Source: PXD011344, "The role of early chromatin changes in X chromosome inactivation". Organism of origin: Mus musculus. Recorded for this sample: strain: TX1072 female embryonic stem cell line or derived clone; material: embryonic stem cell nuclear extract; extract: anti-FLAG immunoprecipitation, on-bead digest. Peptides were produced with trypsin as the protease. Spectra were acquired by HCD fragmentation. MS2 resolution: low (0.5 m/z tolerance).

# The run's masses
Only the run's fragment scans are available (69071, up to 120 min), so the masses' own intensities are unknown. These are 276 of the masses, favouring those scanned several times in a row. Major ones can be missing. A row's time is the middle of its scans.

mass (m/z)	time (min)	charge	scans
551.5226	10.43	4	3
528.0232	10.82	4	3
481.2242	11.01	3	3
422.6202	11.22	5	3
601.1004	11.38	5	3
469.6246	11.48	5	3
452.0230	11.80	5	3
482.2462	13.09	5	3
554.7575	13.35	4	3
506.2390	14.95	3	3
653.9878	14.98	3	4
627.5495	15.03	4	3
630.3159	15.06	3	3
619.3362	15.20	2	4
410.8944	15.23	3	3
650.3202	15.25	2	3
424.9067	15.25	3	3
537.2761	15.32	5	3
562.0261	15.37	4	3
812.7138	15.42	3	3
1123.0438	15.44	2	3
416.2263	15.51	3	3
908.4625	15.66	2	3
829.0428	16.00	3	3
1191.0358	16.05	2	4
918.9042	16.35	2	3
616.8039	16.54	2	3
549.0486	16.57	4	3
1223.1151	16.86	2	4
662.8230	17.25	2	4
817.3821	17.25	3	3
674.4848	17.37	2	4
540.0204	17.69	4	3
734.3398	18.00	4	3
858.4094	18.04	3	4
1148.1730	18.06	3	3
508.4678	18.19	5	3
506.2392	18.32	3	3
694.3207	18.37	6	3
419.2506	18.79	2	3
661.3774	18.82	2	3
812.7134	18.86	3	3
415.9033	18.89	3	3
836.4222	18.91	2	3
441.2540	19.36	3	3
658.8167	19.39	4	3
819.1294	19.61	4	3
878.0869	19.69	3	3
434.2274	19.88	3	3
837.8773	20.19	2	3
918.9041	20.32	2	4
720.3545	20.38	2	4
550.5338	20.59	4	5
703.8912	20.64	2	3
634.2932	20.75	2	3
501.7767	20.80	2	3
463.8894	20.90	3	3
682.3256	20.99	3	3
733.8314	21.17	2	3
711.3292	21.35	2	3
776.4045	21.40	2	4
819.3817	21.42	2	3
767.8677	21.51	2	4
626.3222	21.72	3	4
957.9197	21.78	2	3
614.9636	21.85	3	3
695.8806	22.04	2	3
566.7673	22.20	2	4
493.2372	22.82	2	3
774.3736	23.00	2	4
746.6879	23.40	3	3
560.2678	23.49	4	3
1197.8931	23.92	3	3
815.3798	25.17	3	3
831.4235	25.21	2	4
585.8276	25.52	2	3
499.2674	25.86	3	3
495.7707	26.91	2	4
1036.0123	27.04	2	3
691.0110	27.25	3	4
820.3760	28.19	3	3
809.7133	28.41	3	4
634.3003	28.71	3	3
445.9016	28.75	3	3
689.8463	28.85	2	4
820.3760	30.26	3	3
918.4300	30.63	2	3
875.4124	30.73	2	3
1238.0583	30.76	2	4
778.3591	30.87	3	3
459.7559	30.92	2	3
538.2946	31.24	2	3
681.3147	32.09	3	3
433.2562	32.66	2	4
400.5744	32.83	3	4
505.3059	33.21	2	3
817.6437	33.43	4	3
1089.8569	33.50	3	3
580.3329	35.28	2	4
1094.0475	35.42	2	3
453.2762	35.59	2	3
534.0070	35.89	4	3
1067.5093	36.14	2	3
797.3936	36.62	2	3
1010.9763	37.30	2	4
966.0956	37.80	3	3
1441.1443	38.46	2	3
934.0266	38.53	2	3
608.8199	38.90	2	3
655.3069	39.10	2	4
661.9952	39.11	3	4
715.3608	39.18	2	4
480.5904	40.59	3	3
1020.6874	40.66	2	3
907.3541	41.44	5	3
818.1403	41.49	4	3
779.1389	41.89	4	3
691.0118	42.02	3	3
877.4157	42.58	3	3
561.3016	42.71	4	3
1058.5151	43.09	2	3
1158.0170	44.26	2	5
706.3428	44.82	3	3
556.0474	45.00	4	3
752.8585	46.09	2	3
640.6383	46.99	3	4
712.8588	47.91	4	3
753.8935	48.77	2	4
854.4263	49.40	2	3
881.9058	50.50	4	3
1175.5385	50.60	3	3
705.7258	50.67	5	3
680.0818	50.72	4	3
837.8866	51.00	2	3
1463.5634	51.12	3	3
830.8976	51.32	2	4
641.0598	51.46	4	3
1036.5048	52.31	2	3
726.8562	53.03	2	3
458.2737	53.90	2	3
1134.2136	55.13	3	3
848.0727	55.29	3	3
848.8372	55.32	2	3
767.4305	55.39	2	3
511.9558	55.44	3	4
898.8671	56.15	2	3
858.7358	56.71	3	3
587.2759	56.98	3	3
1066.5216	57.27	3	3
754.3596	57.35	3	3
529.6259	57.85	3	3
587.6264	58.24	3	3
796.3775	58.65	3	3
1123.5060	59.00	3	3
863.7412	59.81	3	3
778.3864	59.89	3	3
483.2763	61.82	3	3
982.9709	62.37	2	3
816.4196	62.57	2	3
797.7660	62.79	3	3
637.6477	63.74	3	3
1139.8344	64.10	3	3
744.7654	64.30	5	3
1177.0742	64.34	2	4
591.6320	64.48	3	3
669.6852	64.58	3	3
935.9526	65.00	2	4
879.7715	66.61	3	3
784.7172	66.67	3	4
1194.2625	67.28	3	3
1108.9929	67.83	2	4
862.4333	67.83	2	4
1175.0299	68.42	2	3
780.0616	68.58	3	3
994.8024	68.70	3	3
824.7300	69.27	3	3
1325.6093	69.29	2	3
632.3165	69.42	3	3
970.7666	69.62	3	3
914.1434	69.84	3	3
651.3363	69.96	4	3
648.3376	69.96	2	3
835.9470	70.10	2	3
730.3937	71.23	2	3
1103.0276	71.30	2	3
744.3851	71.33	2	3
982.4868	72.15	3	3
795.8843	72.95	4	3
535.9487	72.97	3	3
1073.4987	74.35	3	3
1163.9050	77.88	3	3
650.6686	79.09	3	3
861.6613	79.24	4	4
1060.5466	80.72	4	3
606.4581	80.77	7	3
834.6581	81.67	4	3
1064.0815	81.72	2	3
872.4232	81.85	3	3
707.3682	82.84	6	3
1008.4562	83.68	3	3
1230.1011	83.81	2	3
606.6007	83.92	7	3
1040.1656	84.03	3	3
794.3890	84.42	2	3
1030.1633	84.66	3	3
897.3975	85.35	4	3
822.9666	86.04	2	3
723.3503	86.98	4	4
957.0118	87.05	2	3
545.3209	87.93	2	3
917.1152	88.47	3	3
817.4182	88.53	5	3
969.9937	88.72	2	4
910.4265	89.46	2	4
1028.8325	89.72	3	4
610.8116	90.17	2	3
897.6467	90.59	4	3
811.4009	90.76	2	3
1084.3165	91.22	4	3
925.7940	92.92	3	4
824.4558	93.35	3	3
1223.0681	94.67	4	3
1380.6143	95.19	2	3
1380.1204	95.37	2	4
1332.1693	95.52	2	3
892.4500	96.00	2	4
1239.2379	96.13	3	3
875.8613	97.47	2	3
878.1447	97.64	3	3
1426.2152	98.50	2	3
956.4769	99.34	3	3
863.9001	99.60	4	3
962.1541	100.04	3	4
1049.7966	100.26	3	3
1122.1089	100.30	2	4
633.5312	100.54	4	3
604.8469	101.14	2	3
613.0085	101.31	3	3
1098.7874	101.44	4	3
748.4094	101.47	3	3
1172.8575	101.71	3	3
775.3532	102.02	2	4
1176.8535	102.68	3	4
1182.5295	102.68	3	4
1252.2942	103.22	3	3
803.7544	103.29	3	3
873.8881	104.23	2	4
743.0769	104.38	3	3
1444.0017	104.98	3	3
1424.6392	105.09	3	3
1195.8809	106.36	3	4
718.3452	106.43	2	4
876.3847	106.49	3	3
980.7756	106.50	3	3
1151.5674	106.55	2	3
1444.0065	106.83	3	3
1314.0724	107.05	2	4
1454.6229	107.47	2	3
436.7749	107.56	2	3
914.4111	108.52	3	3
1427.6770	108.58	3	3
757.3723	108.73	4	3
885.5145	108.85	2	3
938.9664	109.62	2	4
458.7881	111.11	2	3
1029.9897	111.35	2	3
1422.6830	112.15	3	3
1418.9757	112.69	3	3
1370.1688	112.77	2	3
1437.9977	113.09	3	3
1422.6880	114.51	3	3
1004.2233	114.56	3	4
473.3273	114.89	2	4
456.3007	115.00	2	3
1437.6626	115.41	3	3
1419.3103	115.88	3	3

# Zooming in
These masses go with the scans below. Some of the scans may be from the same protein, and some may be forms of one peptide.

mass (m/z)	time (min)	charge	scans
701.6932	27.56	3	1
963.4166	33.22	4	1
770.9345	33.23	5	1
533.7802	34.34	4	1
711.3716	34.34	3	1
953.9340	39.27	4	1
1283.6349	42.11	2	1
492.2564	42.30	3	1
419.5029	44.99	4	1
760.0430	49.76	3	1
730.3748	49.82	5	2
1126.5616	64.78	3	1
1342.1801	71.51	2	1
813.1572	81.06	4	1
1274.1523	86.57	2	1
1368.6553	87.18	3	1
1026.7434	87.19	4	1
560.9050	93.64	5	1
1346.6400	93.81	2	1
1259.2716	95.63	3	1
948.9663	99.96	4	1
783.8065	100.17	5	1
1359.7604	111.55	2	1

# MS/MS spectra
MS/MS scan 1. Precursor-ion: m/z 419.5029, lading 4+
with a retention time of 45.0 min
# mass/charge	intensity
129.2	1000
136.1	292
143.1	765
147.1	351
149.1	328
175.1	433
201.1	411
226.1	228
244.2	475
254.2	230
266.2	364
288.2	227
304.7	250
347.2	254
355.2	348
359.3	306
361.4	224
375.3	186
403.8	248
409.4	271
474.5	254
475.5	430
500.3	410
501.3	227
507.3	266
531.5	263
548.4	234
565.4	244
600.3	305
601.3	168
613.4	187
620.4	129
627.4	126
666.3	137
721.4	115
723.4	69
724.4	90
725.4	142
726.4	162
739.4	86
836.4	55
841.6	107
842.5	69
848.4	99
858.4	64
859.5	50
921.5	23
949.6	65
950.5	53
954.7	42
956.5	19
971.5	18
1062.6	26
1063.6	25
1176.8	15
Potential peptides:
* HQVKDLLDLIKQPK	99%
Protein: Sister chromatid cohesion protein PDS5 homolog B (Pds5b, Q4VA53)
Labelled peaks:
mz,ion
129.2,y1-H2O
244.2,y2
475.5,b8++
500.3,y4
266.2,b2
147.1,y1
355.2,b9+++ or y3-NH3
347.2,b3-H2O
304.7,b5++
226.1,y2-H2O
361.4,b6++
613.4,y5
726.4,y6
721.4,b6
841.6,y7
842.5,y7 isotope
949.6,b8
954.7,y8
1062.6,b9

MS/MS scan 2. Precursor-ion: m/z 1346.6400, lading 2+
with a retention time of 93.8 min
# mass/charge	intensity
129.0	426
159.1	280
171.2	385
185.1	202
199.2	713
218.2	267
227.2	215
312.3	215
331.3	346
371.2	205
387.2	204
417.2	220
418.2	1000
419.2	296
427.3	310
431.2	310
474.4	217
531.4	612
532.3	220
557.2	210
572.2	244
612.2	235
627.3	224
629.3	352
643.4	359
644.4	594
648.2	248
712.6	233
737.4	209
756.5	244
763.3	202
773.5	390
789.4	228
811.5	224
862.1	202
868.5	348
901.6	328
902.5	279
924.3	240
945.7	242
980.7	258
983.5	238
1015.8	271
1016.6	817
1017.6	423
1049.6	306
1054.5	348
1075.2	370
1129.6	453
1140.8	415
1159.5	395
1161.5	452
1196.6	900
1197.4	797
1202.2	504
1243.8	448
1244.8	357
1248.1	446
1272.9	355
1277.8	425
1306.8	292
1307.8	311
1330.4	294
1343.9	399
Potential peptides:
* VVIDSDTEDSGSDENLDQELLSLAK	99%
Protein: RNA polymerase-associated protein RTF1 homolog (Rtf1, A2AQ19)
Labelled peaks:
mz,ion
418.2,y4
1016.6,y9
199.2,b2
531.4,y5
644.4,y6
1129.6,y10
1243.8,y11
1248.1,y23++
129.0,y1-H2O
1017.6,y9 isotope
773.5,y7
171.2,a2
1244.8,y11 isotope
629.3,b6
331.3,y3
901.6,y8
427.3,b4
419.2,y4 isotope
218.2,y2
756.5,y7-NH3
612.2,b6-NH3
532.3,y5 isotope
312.3,b3

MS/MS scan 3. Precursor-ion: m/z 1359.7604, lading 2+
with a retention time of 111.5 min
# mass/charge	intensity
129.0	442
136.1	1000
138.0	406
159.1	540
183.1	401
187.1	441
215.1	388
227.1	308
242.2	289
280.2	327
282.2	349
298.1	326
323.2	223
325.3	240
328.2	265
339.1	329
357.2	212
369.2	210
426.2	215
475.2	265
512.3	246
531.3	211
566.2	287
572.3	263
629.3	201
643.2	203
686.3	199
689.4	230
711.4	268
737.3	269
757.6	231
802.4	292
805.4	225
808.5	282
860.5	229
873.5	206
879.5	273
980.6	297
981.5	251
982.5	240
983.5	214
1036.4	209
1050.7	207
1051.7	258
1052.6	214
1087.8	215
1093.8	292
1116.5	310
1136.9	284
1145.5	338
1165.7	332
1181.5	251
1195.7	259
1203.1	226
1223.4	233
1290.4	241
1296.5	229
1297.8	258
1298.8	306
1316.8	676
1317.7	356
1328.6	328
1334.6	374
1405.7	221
Potential peptides: unidentified

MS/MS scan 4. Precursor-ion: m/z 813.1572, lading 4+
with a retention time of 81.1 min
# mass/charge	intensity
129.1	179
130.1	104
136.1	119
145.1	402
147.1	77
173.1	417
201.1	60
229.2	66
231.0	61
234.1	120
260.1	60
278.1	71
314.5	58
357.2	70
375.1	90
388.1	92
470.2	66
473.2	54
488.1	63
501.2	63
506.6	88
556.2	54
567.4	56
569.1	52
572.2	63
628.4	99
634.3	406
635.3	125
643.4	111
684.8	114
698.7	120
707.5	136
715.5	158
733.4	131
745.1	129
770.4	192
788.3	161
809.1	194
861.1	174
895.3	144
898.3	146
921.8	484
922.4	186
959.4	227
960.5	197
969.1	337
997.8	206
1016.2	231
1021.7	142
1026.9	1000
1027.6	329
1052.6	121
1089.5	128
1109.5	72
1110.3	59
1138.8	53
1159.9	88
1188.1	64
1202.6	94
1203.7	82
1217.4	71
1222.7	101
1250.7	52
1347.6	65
Potential peptides:
* TASDLSEDLFKVHDFDVKIDLQVPSSESK	99%
Protein: RNA polymerase-associated protein RTF1 homolog (Rtf1, A2AQ19)
Labelled peaks:
mz,ion
1026.9,y27+++
921.8,y24+++
173.1,b2
634.3,y6
145.1,a2
959.4,y25+++
997.8,y26+++
809.1,prec-H2O++++
129.1,y1-H2O
733.4,y7
1089.5,y10
635.3,y6 isotope
234.1,y2
1202.6,y11
375.1,b4
1159.9,y20++
1203.7,y11 isotope
147.1,y1
357.2,b4-H2O
470.2,b5-H2O
260.1,b3
1138.8,b20++

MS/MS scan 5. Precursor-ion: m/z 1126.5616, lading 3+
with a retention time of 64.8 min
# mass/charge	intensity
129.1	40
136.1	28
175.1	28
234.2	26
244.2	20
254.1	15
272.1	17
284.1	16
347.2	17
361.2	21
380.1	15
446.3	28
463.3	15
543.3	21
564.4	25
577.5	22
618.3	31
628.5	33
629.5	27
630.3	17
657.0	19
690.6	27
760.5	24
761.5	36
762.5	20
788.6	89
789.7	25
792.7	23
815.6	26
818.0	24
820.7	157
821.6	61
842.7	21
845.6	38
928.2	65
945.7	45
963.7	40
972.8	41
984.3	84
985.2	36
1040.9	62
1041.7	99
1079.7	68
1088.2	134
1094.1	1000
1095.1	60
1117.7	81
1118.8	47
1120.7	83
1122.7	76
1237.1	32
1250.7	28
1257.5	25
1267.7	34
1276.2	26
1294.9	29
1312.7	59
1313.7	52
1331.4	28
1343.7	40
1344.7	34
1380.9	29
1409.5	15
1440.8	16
Potential peptides: not identified

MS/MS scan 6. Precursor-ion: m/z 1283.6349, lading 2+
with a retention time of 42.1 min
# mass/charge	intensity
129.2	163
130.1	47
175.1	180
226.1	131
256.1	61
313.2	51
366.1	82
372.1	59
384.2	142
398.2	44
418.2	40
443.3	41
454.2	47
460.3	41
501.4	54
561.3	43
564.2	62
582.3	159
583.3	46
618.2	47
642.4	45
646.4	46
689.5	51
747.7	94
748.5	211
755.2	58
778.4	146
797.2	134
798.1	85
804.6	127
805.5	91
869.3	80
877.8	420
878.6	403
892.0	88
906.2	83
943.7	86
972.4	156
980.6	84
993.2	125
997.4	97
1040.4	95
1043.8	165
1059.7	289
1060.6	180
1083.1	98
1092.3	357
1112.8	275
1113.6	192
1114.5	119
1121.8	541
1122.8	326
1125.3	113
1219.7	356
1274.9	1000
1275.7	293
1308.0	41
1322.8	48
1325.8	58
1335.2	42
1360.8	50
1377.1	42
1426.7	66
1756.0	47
Potential peptides:
* KPSAPTPVQAYGQSNYSTQTWVR	99%
Protein: Tensin-3 (Tns3, Q5SSZ5)
Labelled peaks:
mz,ion
1274.9,prec-H2O++
878.6,a9
1092.3,y19++
1219.7,y22++
175.1,y1
1043.8,y18++
582.3,b6
778.4,b8
384.2,b4
226.1,b2
993.2,y17++
1083.1,y19-H2O++
1040.4,y8
366.1,b4-H2O
1426.7,y12
564.2,b6-H2O
256.1,y2-H2O
1325.8,b13
689.5,y5
313.2,b3
583.3,b6 isotope
561.3,y4
460.3,y3
443.3,y3-NH3

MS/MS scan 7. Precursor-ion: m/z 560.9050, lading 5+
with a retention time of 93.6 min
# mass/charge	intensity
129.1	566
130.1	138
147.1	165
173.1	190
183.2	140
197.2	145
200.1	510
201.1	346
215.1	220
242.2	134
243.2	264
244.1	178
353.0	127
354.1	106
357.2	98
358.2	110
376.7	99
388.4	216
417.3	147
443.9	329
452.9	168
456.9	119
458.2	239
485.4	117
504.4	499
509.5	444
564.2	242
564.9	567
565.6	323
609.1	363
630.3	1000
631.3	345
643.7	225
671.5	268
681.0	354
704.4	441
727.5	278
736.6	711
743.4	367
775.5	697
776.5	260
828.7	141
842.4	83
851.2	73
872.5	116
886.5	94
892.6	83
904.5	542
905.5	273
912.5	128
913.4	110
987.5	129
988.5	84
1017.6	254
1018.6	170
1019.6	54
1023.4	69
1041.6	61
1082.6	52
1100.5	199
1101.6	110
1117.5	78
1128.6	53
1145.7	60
Potential peptides:
* KSLEGDLEDLKDQIAQLEASLSAAKK	99%
Protein: Lamin-B1 (Lmnb1, P14733)
Labelled peaks:
mz,ion
630.3,b6
736.6,b13++
775.5,y8
129.1,y1-H2O
904.5,y9
504.4,y5
509.5,y10++
704.4,y7
743.4,b7
609.1,y12++
631.3,b6 isotope
443.9,y13+++
727.5,b13-H2O++
905.5,y9 isotope
776.5,y8 isotope
1017.6,y10
458.2,b4
643.7,y18+++
388.4,y8++
1100.5,b10
1018.6,y10 isotope
452.9,y9++
147.1,y1
417.3,y4
828.7,b15++
987.5,b9
353.0,y7++
872.5,b8
1101.6,b10 isotope
886.5,y9-H2O
988.5,b9 isotope
892.6,b16++
851.2,y16++
1145.7,y11
1128.6,y11-NH3
1082.6,b10-H2O

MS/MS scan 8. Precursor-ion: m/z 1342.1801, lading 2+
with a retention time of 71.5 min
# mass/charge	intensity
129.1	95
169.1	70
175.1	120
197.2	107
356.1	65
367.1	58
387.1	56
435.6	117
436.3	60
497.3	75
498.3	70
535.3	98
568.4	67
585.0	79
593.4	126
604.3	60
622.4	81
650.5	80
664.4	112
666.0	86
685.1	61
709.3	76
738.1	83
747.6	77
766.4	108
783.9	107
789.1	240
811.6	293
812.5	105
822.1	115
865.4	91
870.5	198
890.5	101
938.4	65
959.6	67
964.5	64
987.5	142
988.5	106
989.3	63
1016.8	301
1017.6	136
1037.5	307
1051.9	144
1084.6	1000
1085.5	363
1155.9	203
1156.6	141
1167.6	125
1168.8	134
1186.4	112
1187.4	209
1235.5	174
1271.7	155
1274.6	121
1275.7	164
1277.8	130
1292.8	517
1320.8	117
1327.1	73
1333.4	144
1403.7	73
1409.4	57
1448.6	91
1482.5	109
Potential peptides:
* VPPLQSSGPACPTPAPVPPPEAPSSFR	99%
Protein: Proline-, glutamic acid- and leucine-rich protein 1 (Pelp1, Q9DBD5)
Labelled peaks:
mz,ion
1084.6,y10
1292.8,y26++
1085.5,y10 isotope
1037.5,b11
1333.4,prec-H2O++
987.5,y9
593.4,y5
175.1,y1
664.4,y6
766.4,b8
197.2,b2
988.5,y9 isotope
890.5,y8
535.3,b5
622.4,b6
709.3,b7
1403.7,b15
169.1,a2
959.6,y19++
604.3,b6-H2O

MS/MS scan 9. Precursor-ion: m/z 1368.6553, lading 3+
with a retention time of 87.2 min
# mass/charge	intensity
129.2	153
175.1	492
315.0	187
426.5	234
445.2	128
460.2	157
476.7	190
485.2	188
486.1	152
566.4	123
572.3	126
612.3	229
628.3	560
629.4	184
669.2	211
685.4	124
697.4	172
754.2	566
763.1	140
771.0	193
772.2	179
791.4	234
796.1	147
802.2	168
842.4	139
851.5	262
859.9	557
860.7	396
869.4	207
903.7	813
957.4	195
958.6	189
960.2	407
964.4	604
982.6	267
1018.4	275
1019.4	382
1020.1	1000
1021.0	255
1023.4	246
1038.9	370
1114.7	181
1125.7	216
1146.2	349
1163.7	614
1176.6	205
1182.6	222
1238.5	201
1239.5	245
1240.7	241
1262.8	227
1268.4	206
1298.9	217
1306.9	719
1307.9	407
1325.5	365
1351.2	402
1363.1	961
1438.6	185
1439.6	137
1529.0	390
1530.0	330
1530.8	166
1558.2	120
Potential peptides:
* SSQNSLLSDGFGNGVAEDHNGVLSPDLGLGVDTLYDRER	90%
Protein: Tensin-3 (Tns3, Q5SSZ5)
Labelled peaks:
mz,ion
1363.1,prec-H2O+++
903.7,y16++
1163.7,y21++
754.2,y13++
859.9,y15++
175.1,y1 or b2
960.2,y17++
851.5,y6
426.5,y6++
612.3,y10++
1125.7,y32+++
669.2,y11++
1176.6,b12-NH3
697.4,y12++
460.2,y3
1558.2,y29++

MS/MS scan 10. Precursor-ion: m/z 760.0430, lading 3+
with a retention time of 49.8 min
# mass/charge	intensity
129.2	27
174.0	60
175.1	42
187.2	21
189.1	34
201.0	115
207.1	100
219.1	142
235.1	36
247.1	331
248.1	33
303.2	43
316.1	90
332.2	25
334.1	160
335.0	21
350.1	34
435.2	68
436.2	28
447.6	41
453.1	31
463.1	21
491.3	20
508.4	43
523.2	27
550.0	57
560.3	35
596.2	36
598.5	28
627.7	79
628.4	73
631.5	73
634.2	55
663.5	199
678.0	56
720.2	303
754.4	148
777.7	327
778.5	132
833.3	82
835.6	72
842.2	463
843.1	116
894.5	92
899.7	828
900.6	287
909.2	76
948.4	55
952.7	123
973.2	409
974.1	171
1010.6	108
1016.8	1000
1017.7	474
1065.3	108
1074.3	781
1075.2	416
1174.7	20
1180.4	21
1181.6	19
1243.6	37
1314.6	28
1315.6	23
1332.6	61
Potential peptides:
* MDSFDEDLARPSGLLAQERK	99%
Protein: Thyroid hormone receptor-associated protein 3 (Thrap3, Q569Z6)
Labelled peaks:
mz,ion
1016.8,y18++
899.7,y16++
1074.3,y19++
842.2,y15++
973.2,y17++
247.1,b2
777.7,y14++
720.2,y13++
663.5,y12++
334.1,b3
754.4,prec-H2O+++
219.1,a2
1065.3,y19-H2O++
316.1,b3-H2O or y5++
833.3,y15-H2O++ or y15-NH3++
627.7,y11++
631.5,y5
550.0,y10++
303.2,y2
596.2,b5
560.3,y4
453.1,a4
129.2,y1-H2O
463.1,b4-H2O
1180.4,b10
1181.6,b10 isotope

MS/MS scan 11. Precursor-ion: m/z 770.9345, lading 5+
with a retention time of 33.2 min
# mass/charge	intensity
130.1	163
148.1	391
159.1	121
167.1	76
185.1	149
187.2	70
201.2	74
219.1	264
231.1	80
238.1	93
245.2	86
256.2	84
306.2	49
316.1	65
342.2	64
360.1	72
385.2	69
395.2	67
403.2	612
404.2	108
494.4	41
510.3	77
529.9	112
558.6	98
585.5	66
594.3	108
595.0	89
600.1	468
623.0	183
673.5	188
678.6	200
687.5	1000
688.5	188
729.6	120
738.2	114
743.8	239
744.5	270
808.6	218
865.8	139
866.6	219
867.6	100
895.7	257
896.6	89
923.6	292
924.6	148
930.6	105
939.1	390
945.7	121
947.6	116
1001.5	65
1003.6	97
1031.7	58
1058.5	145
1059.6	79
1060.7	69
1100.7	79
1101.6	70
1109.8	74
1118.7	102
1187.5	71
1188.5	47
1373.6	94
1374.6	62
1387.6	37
Potential peptides:
* WAHDKFSGEEGEIEDDESGTENREEKDSLQPSAE	99%
Protein: Thyroid hormone receptor-associated protein 3 (Thrap3, Q569Z6)
Labelled peaks:
mz,ion
687.5,b12++
403.2,y4
148.1,y1
939.1,y17++
923.6,b16++
219.1,y2
895.7,y16++
743.8,b13++
808.6,b14++
623.0,b11++
130.1,y1-H2O
1058.5,b9
865.8,b15++
159.1,imm. W
529.9,b9++
404.2,y4 isotope
594.3,b10++
1118.7,y20++
1003.6,y18++
1373.6,b12
1059.6,b9 isotope
510.3,b4
201.2,y2-H2O
1187.5,b10
385.2,y4-H2O
395.2,b3
1031.7,b18++
306.2,y3
1188.5,b10 isotope

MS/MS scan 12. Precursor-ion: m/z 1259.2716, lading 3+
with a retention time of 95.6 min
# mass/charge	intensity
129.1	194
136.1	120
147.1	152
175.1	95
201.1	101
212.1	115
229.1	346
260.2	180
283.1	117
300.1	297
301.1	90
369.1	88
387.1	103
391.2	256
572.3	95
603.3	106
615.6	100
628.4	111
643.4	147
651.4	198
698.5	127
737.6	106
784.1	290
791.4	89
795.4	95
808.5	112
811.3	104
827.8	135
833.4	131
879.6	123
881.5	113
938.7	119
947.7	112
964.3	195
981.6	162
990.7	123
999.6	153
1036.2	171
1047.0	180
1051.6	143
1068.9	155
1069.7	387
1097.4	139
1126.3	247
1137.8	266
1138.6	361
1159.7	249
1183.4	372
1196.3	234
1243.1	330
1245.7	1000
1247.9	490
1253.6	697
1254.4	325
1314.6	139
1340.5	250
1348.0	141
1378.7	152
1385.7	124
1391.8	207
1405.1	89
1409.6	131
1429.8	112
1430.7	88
Potential peptides:
* NNASTDYDLSDKSINPLGGFVHYGEVTNDFIMLK picked at isotope +1	80%
* NNASTDYDLSDKSIN(+0.98)PLGGFVHYGEVTNDFIMLK	5%
* something else	15%
Protein: Large ribosomal subunit protein uL3 (Rpl3, P27659)
Labelled peaks for the first candidate:
mz,ion
229.1,b2
300.1,b3
784.1,y13++
391.2,y3
1126.3,y20++
651.4,y5
129.1,y1-H2O
260.2,y2
981.6,y8
1068.9,y19++
147.1,y1
1348.0,y24++ or b25++
833.4,y14++
136.1,imm. Y
283.1,b3-NH3
212.1,b2-NH3
1429.8,y12
603.3,b6
387.1,b4
201.1,a2
1430.7,y12 isotope
369.1,b4-H2O

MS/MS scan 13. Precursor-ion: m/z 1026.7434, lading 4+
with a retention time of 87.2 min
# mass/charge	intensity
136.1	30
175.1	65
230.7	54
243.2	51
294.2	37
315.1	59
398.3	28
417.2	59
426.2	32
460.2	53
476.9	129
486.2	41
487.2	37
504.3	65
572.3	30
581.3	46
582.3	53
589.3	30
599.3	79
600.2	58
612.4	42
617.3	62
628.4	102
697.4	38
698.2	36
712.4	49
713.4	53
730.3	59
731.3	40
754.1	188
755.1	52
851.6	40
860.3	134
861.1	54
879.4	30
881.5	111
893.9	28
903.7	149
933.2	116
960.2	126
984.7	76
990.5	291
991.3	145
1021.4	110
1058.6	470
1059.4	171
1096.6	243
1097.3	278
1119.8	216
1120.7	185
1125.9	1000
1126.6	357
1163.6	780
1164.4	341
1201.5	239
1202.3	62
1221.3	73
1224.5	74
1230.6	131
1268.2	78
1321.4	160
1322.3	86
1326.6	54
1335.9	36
Same neutral mass as scan 9, in a different charge state and at about the same time. Recurring here: that scan's y6++, y10++, y12++, y13++, y15++, y16++, y17++ and y32+++.
Potential peptides:
* SSQNSLLSDGFGNGVAEDHNGVLSPDLGLGVDTLYDRER	99%
Protein: Tensin-3 (Tns3, Q5SSZ5)
Labelled peaks:
mz,ion
1125.9,y32+++
1163.6,y21++ or y33+++
1058.6,y30+++
990.5,y28+++
1096.6,y31+++
754.1,y13++
1321.4,y24++
903.7,y16++
860.3,y15++
476.9,y7++
960.2,y17++
933.2,y26+++
881.5,y24+++
599.3,b6-H2O
1221.3,y22++
504.3,b5
617.3,b6
730.3,b7
417.2,b4
230.7,y3++
460.2,y3
713.4,b7-NH3
712.4,b7-H2O
612.4,y10++
486.2,b5-H2O
697.4,y12++
426.2,y6++
589.3,a6
136.1,imm. Y

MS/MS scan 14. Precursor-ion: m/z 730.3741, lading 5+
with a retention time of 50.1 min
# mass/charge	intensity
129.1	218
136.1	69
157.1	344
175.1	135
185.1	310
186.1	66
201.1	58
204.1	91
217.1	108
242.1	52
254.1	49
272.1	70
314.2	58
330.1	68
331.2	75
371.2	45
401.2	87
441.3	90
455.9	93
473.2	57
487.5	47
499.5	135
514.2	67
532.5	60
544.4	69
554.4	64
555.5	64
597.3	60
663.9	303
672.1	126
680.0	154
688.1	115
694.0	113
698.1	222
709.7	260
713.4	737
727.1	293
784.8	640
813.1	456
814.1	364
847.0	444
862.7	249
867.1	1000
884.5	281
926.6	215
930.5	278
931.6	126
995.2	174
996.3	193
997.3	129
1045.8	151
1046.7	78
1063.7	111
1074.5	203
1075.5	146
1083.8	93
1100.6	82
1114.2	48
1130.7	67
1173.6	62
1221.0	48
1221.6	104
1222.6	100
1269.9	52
Potential peptides:
* SPSELFAQHIVTIVHHVKEHHFGSSGMTLHER	99%
Protein: Thyroid hormone receptor-associated protein 3 (Thrap3, Q569Z6)
Labelled peaks:
mz,ion
813.1,y14++
847.0,y22+++
157.1,a2 or y1-H2O
185.1,b2
663.9,y17+++
727.1,prec-H2O^5
884.5,y23+++
930.5,y8
709.7,y18+++
926.6,y16++
1074.5,y10
995.2,y17++
680.0,y12++
1045.8,y27+++
1075.5,y10 isotope
175.1,y1
499.5,b9++
931.6,y8 isotope
1063.7,y18++
1221.6,y11
1222.6,y11 isotope
441.3,y3
401.2,b4
272.1,b3
514.2,b5
554.4,y4
1269.9,y22++
254.1,b3-H2O

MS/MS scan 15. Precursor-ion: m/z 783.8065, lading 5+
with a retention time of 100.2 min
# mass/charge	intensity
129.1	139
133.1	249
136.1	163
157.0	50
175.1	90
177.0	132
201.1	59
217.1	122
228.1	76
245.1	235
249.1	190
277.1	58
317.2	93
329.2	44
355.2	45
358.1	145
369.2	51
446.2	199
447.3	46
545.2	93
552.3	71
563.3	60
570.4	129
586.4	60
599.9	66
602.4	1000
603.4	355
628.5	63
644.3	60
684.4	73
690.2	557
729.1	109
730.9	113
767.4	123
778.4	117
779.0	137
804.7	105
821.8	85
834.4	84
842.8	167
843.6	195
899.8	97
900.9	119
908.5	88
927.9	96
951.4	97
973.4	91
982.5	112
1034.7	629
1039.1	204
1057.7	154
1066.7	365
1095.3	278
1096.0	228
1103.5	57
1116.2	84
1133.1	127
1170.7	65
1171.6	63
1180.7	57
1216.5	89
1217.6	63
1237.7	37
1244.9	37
Potential peptides:
* LNTAEDAKDVIKEIEEFDGLEALRLEGNTVGVEAAR	99%
Protein: Ran GTPase-activating protein 1 (Rangap1, P46061)
Labelled peaks:
mz,ion
602.4,y6
603.4,y6 isotope
446.2,y4
843.6,b8
1057.7,b10
927.9,y18++
545.2,y5
317.2,y3
973.4,y10 or b17++
175.1,y1
1216.5,b22++
1116.2,b20++
684.4,y7-NH3
1170.7,b11
644.3,b6
1180.7,b21++
447.3,y4 isotope
329.2,b3
1244.9,y23++

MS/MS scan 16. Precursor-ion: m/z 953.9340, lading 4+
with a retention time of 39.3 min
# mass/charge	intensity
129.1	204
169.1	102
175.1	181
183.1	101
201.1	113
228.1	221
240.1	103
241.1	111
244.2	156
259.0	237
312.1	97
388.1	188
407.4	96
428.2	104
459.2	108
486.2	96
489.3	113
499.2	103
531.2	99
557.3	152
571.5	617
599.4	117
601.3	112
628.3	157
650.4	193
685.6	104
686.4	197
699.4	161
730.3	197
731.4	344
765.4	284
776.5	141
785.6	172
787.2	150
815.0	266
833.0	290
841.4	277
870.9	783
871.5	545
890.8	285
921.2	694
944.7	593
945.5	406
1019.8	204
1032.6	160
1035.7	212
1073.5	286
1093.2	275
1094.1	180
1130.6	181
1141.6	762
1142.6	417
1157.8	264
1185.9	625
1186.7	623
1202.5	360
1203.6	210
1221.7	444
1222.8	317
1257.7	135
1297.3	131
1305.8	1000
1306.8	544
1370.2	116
Potential peptides:
* GAVAEEEEEEEPAAGEDEELEEEAVPTEDAPQKKK picked at isotope +1	99%
Protein: Small subunit processome component 20 homolog (Utp20, Q5XG71)
Labelled peaks:
mz,ion
1305.8,y24++
870.9,y24+++
1141.6,y10
1185.9,y21++
571.5,y10++
1221.7,y22++
1142.6,y10 isotope
1202.5,b11
1073.5,b10
1093.2,y19++
1157.8,y20++
228.1,b3
1035.7,y18++
1203.6,b11 isotope
129.1,b2
686.4,b7
650.4,b12++
699.4,y6
557.3,b6
1370.2,y25++
428.2,b5

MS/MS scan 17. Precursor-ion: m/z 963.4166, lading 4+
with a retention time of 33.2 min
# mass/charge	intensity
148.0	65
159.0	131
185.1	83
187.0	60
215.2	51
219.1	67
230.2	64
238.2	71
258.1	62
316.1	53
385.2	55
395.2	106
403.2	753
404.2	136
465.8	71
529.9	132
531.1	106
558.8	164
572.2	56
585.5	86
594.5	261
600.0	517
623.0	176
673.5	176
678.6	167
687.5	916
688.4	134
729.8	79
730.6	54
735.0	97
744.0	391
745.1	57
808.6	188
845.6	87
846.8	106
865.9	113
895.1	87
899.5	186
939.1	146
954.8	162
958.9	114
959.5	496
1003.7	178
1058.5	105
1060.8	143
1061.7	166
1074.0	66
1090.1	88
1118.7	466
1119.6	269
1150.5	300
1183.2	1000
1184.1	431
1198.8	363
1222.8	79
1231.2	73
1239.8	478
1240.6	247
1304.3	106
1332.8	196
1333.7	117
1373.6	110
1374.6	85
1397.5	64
The same neutral mass as scan 11, in a different charge state and at about the same time. Recurring here: that scan's b14++, b15++, y1, y2, y4, y17++, y18++ and y20++.
Potential peptides:
* WAHDKFSGEEGEIEDDESGTENREEKDSLQPSAE	99%
Protein: Thyroid hormone receptor-associated protein 3 (Thrap3, Q569Z6)
Labelled peaks:
mz,ion
1183.2,y21++
687.5,b12++
403.2,y4
1239.8,y22++
1118.7,y20++
744.0,b13++
1198.8,y32+++
1150.5,b30+++
594.5,b10++
1332.8,y24++
808.6,b14++
1003.7,y18++
623.0,b11++
939.1,y17++
1060.8,y19++
404.2,y4 isotope
529.9,b9++
159.0,imm. W
865.9,b15++
1373.6,b12
395.2,b3
1304.3,y23++
1058.5,b9
219.1,y2
148.0,y1
230.2,a2
1397.5,y25++
258.1,b2
385.2,y4-H2O

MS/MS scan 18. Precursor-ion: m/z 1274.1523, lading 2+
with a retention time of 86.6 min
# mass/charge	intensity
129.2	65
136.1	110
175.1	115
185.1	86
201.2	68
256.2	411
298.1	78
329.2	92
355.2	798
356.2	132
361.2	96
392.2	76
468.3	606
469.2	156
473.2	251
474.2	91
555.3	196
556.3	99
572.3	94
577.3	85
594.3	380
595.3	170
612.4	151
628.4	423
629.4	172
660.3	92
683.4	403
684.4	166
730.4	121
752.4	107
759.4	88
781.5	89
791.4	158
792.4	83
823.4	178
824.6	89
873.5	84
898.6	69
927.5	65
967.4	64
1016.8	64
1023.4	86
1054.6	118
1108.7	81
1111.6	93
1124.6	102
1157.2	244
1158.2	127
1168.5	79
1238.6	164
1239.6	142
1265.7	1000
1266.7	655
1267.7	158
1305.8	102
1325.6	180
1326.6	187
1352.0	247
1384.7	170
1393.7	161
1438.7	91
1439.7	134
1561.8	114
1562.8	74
Potential peptides:
* (+43.01)-AAAVLSGASAGSPAGAPGGPGGLSAVGSGPR	60%
* something else	40%
Protein: Proline-, glutamic acid- and leucine-rich protein 1 (Pelp1, Q9DBD5), if the peptide is right
Labelled peaks:
mz,ion
1265.7,y15
1266.7,y15 isotope
473.2,y5
555.3,y6-NH3
1393.7,y17
469.2,b5
356.2,b4
730.4,y8
1054.6,y12
175.1,y1
1561.8,y19
556.3,b6
572.3,y6
1111.6,y13
329.2,y3
474.2,y5 isotope
781.5,y19++
1168.5,y14

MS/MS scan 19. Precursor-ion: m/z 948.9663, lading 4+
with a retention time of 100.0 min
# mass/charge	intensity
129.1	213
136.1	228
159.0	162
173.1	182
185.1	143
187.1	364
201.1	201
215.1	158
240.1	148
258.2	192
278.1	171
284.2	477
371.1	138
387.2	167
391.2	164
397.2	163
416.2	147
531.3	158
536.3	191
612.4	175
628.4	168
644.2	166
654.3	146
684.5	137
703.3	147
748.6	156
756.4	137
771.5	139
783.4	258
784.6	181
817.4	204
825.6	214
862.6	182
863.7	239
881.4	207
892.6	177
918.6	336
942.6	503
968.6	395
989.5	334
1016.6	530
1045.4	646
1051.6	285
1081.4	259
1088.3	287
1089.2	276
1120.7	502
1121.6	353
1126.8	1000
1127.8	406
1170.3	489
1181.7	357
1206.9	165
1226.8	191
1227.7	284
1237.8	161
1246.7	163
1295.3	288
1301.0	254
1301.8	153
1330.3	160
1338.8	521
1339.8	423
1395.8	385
Potential peptides:
* LSTIDESGSILSDISFDKTDESLDWDSSLVKNFK picked at isotope +1	85%
* something else	15%
Protein: Rac GTPase-activating protein 1 (Racgap1, Q9WVM1)
Labelled peaks:
mz,ion
1126.8,y30+++
1045.4,y28+++
1016.6,y27+++
1338.8,y23++ or y11
942.6,y16++
284.2,b3-H2O
968.6,y25+++
1295.3,y22++
1088.3,y29+++
1227.7,b23++
129.1,y1-H2O
201.1,b2
536.3,y4
173.1,a2
612.4,y10++
391.2,y3-NH3
397.2,b4-H2O
159.0,imm. W
1237.8,y21++
748.6,y6

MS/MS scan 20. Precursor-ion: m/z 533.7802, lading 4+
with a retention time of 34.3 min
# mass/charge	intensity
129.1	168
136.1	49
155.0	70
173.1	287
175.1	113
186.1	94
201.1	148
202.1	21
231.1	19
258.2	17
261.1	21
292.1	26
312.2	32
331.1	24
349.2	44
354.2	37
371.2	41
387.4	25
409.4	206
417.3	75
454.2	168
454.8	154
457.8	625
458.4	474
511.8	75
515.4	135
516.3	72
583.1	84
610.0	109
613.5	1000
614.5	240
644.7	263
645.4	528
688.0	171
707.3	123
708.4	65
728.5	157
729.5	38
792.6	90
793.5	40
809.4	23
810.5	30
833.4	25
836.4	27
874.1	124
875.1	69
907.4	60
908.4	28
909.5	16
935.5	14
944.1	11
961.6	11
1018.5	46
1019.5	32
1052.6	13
Potential peptides:
* AEGKYKDDPVDLRLDIER	99%
Protein: Thyroid hormone receptor-associated protein 3 (Thrap3, Q569Z6)
Labelled peaks:
mz,ion
613.5,y10++
457.8,y7++
645.4,y5
173.1,a2
644.7,y16+++
409.4,y10+++
688.0,y17+++
454.2,b8++
728.5,y12++
201.1,b2
515.4,y8++
874.1,y14++
175.1,y1
610.0,b11++
583.1,y14+++
417.3,y3
907.4,b8
136.1,imm. Y
908.4,b8 isotope
258.2,b3

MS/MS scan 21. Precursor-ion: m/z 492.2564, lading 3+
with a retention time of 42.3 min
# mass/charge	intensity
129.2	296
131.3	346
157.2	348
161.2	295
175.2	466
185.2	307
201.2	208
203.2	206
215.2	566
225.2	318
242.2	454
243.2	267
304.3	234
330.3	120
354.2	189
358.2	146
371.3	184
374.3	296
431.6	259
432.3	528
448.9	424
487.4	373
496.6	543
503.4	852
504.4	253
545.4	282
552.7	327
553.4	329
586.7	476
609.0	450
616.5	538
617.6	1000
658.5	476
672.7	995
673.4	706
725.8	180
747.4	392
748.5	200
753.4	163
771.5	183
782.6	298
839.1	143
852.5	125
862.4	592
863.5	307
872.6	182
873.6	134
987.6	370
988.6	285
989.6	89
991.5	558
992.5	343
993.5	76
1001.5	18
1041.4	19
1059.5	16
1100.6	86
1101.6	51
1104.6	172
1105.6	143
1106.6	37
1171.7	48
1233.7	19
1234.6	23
Potential peptides:
* IQELEDMLAKER	99%
Protein: Lamin-B1 (Lmnb1, P14733)
Labelled peaks:
mz,ion
617.6,y10++
503.4,y4
862.4,y7
991.5,y8
496.6,y8++
616.5,y5
432.3,y3
586.7,b10++
175.2,y1
242.2,b2
747.4,y6
157.2,y1-H2O
992.5,y8 isotope
552.7,y9++
863.5,y7 isotope
374.3,y6++
504.4,y4 isotope
304.3,y2
748.5,y6 isotope
354.2,b3-NH3
371.3,b3
1104.6,y9
1105.6,y9 isotope
1171.7,b10
1233.7,y10

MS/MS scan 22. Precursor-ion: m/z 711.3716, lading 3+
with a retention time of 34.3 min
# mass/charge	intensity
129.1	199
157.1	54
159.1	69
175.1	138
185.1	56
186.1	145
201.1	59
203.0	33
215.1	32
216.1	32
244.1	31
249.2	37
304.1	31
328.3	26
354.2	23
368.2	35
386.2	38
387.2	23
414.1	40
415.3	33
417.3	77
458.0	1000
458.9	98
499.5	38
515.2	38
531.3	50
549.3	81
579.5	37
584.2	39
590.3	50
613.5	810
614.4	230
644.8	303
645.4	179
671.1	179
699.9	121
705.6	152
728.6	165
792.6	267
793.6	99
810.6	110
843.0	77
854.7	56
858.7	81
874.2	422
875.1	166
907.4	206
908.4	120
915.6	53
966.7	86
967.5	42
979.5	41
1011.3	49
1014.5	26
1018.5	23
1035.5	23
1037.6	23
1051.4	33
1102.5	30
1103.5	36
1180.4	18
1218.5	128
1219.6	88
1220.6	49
The same neutral mass as scan 20, in a different charge state and at about the same time. Shared peaks include that scan's y1, y3, y5, y7++, y10++, y12++, y14++ and y16+++.
Potential peptides:
* AEGKYKDDPVDLRLDIER	99%
Protein: Thyroid hormone receptor-associated protein 3 (Thrap3, Q569Z6)
Labelled peaks:
mz,ion
458.0,y7++
613.5,y10++
874.2,y14++
644.8,y16+++
792.6,y13++
907.4,b8
645.4,y5
671.1,y11++
728.6,y12++
705.6,prec-H2O+++
175.1,y1
1218.5,b11
908.4,b8 isotope
1219.6,b11 isotope
966.7,y16++
549.3,b5
858.7,b15++
417.3,y3
201.1,b2
157.1,y1-H2O
531.3,b5-H2O
979.5,b17++
386.2,b4
1103.5,b10
368.2,b4-H2O
304.1,y2

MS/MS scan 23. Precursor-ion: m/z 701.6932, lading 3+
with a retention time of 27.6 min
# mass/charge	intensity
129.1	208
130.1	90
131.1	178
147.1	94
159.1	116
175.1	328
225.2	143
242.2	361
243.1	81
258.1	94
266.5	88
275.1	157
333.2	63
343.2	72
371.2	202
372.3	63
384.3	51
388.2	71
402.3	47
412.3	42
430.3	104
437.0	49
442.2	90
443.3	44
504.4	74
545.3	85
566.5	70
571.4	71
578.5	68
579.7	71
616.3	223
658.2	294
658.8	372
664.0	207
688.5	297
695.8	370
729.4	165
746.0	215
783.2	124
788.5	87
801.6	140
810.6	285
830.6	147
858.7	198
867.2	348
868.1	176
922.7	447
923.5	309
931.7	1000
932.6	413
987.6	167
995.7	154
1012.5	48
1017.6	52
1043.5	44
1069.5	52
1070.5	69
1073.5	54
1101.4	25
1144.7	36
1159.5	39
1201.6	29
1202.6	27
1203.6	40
Relative to scan 21, the neutral mass is about 628.31 Da heavier. Shared peaks include that scan's b2, b3 and y1. Shifted by that mass, divided by the ion's charge: that scan's y6++ to 688.5 (y11++ here), y8++ to 810.6 (y13++ here), y9++ to 867.2 (y14++ here), y10++ to 931.7 (y15++ here).
Potential peptides:
* IQELEDMLAKERDNSRR	99%
Protein: Lamin-B1 (Lmnb1, P14733)
Labelled peaks:
mz,ion
931.7,y15++
922.7,y15-H2O++
695.8,prec-H2O+++
242.2,b2
867.2,y14++
175.1,y1
688.5,y11++
810.6,y13++
746.0,y12++
371.2,b3
995.7,y16++
225.2,b2-NH3
801.6,y13-H2O++
430.3,b7++
343.2,a3
566.5,y9++
372.3,b3 isotope
402.3,y6++
1043.5,b9

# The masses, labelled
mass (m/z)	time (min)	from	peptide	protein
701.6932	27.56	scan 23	IQELEDMLAKERDNSRR	Lmnb1
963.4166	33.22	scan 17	WAHDKFSGEEGEIEDDESGTENREEKDSLQPSAE	Thrap3
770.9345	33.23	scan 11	WAHDKFSGEEGEIEDDESGTENREEKDSLQPSAE	Thrap3
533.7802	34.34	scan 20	AEGKYKDDPVDLRLDIER	Thrap3
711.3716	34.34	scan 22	AEGKYKDDPVDLRLDIER	Thrap3
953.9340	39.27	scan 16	GAVAEEEEEEEPAAGEDEELEEEAVPTEDAPQKKK picked at isotope +1	Utp20
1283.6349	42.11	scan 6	KPSAPTPVQAYGQSNYSTQTWVR	Tns3
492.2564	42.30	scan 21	IQELEDMLAKER	Lmnb1
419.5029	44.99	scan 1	HQVKDLLDLIKQPK	Pds5b
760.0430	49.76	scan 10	MDSFDEDLARPSGLLAQERK	Thrap3
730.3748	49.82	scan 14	SPSELFAQHIVTIVHHVKEHHFGSSGMTLHER	Thrap3
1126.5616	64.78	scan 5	unlabelled	-
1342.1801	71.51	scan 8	VPPLQSSGPACPTPAPVPPPEAPSSFR	Pelp1
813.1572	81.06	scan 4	TASDLSEDLFKVHDFDVKIDLQVPSSESK	Rtf1
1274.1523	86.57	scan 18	(+43.01)-AAAVLSGASAGSPAGAPGGPGGLSAVGSGPR (uncertain)	Pelp1, if the peptide is right
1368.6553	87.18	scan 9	SSQNSLLSDGFGNGVAEDHNGVLSPDLGLGVDTLYDRER	Tns3
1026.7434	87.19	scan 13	SSQNSLLSDGFGNGVAEDHNGVLSPDLGLGVDTLYDRER	Tns3
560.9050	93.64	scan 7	KSLEGDLEDLKDQIAQLEASLSAAKK	Lmnb1
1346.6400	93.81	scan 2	VVIDSDTEDSGSDENLDQELLSLAK	Rtf1
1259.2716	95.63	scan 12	NNASTDYDLSDKSINPLGGFVHYGEVTNDFIMLK picked at isotope +1 (modification uncertain)	Rpl3
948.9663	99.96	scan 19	LSTIDESGSILSDISFDKTDESLDWDSSLVKNFK picked at isotope +1	Racgap1
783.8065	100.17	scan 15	LNTAEDAKDVIKEIEEFDGLEALRLEGNTVGVEAAR	Rangap1
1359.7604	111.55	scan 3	unlabelled	-

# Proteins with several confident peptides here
- Scans 2 and 4: 2 peptides of RNA polymerase-associated protein RTF1 homolog (Rtf1, A2AQ19). These scans cover residues 54-78 and 655-683 of its 715 residues.
- Scans 6, 9 and 13: 2 peptides of Tensin-3 (Tns3, Q5SSZ5). These scans cover residues 515-553 and 569-591 of its 1440 residues.
- Scans 7, 21 and 23: 3 peptides of Lamin-B1 (Lmnb1, P14733). These scans cover residues 158-183 and 322-338 of its 588 residues.
- Scans 10, 11, 14, 17, 20 and 22: 4 peptides of Thyroid hormone receptor-associated protein 3 (Thrap3, Q569Z6). These scans cover residues 570-589, 619-650, 703-720 and 918-951 of its 951 residues.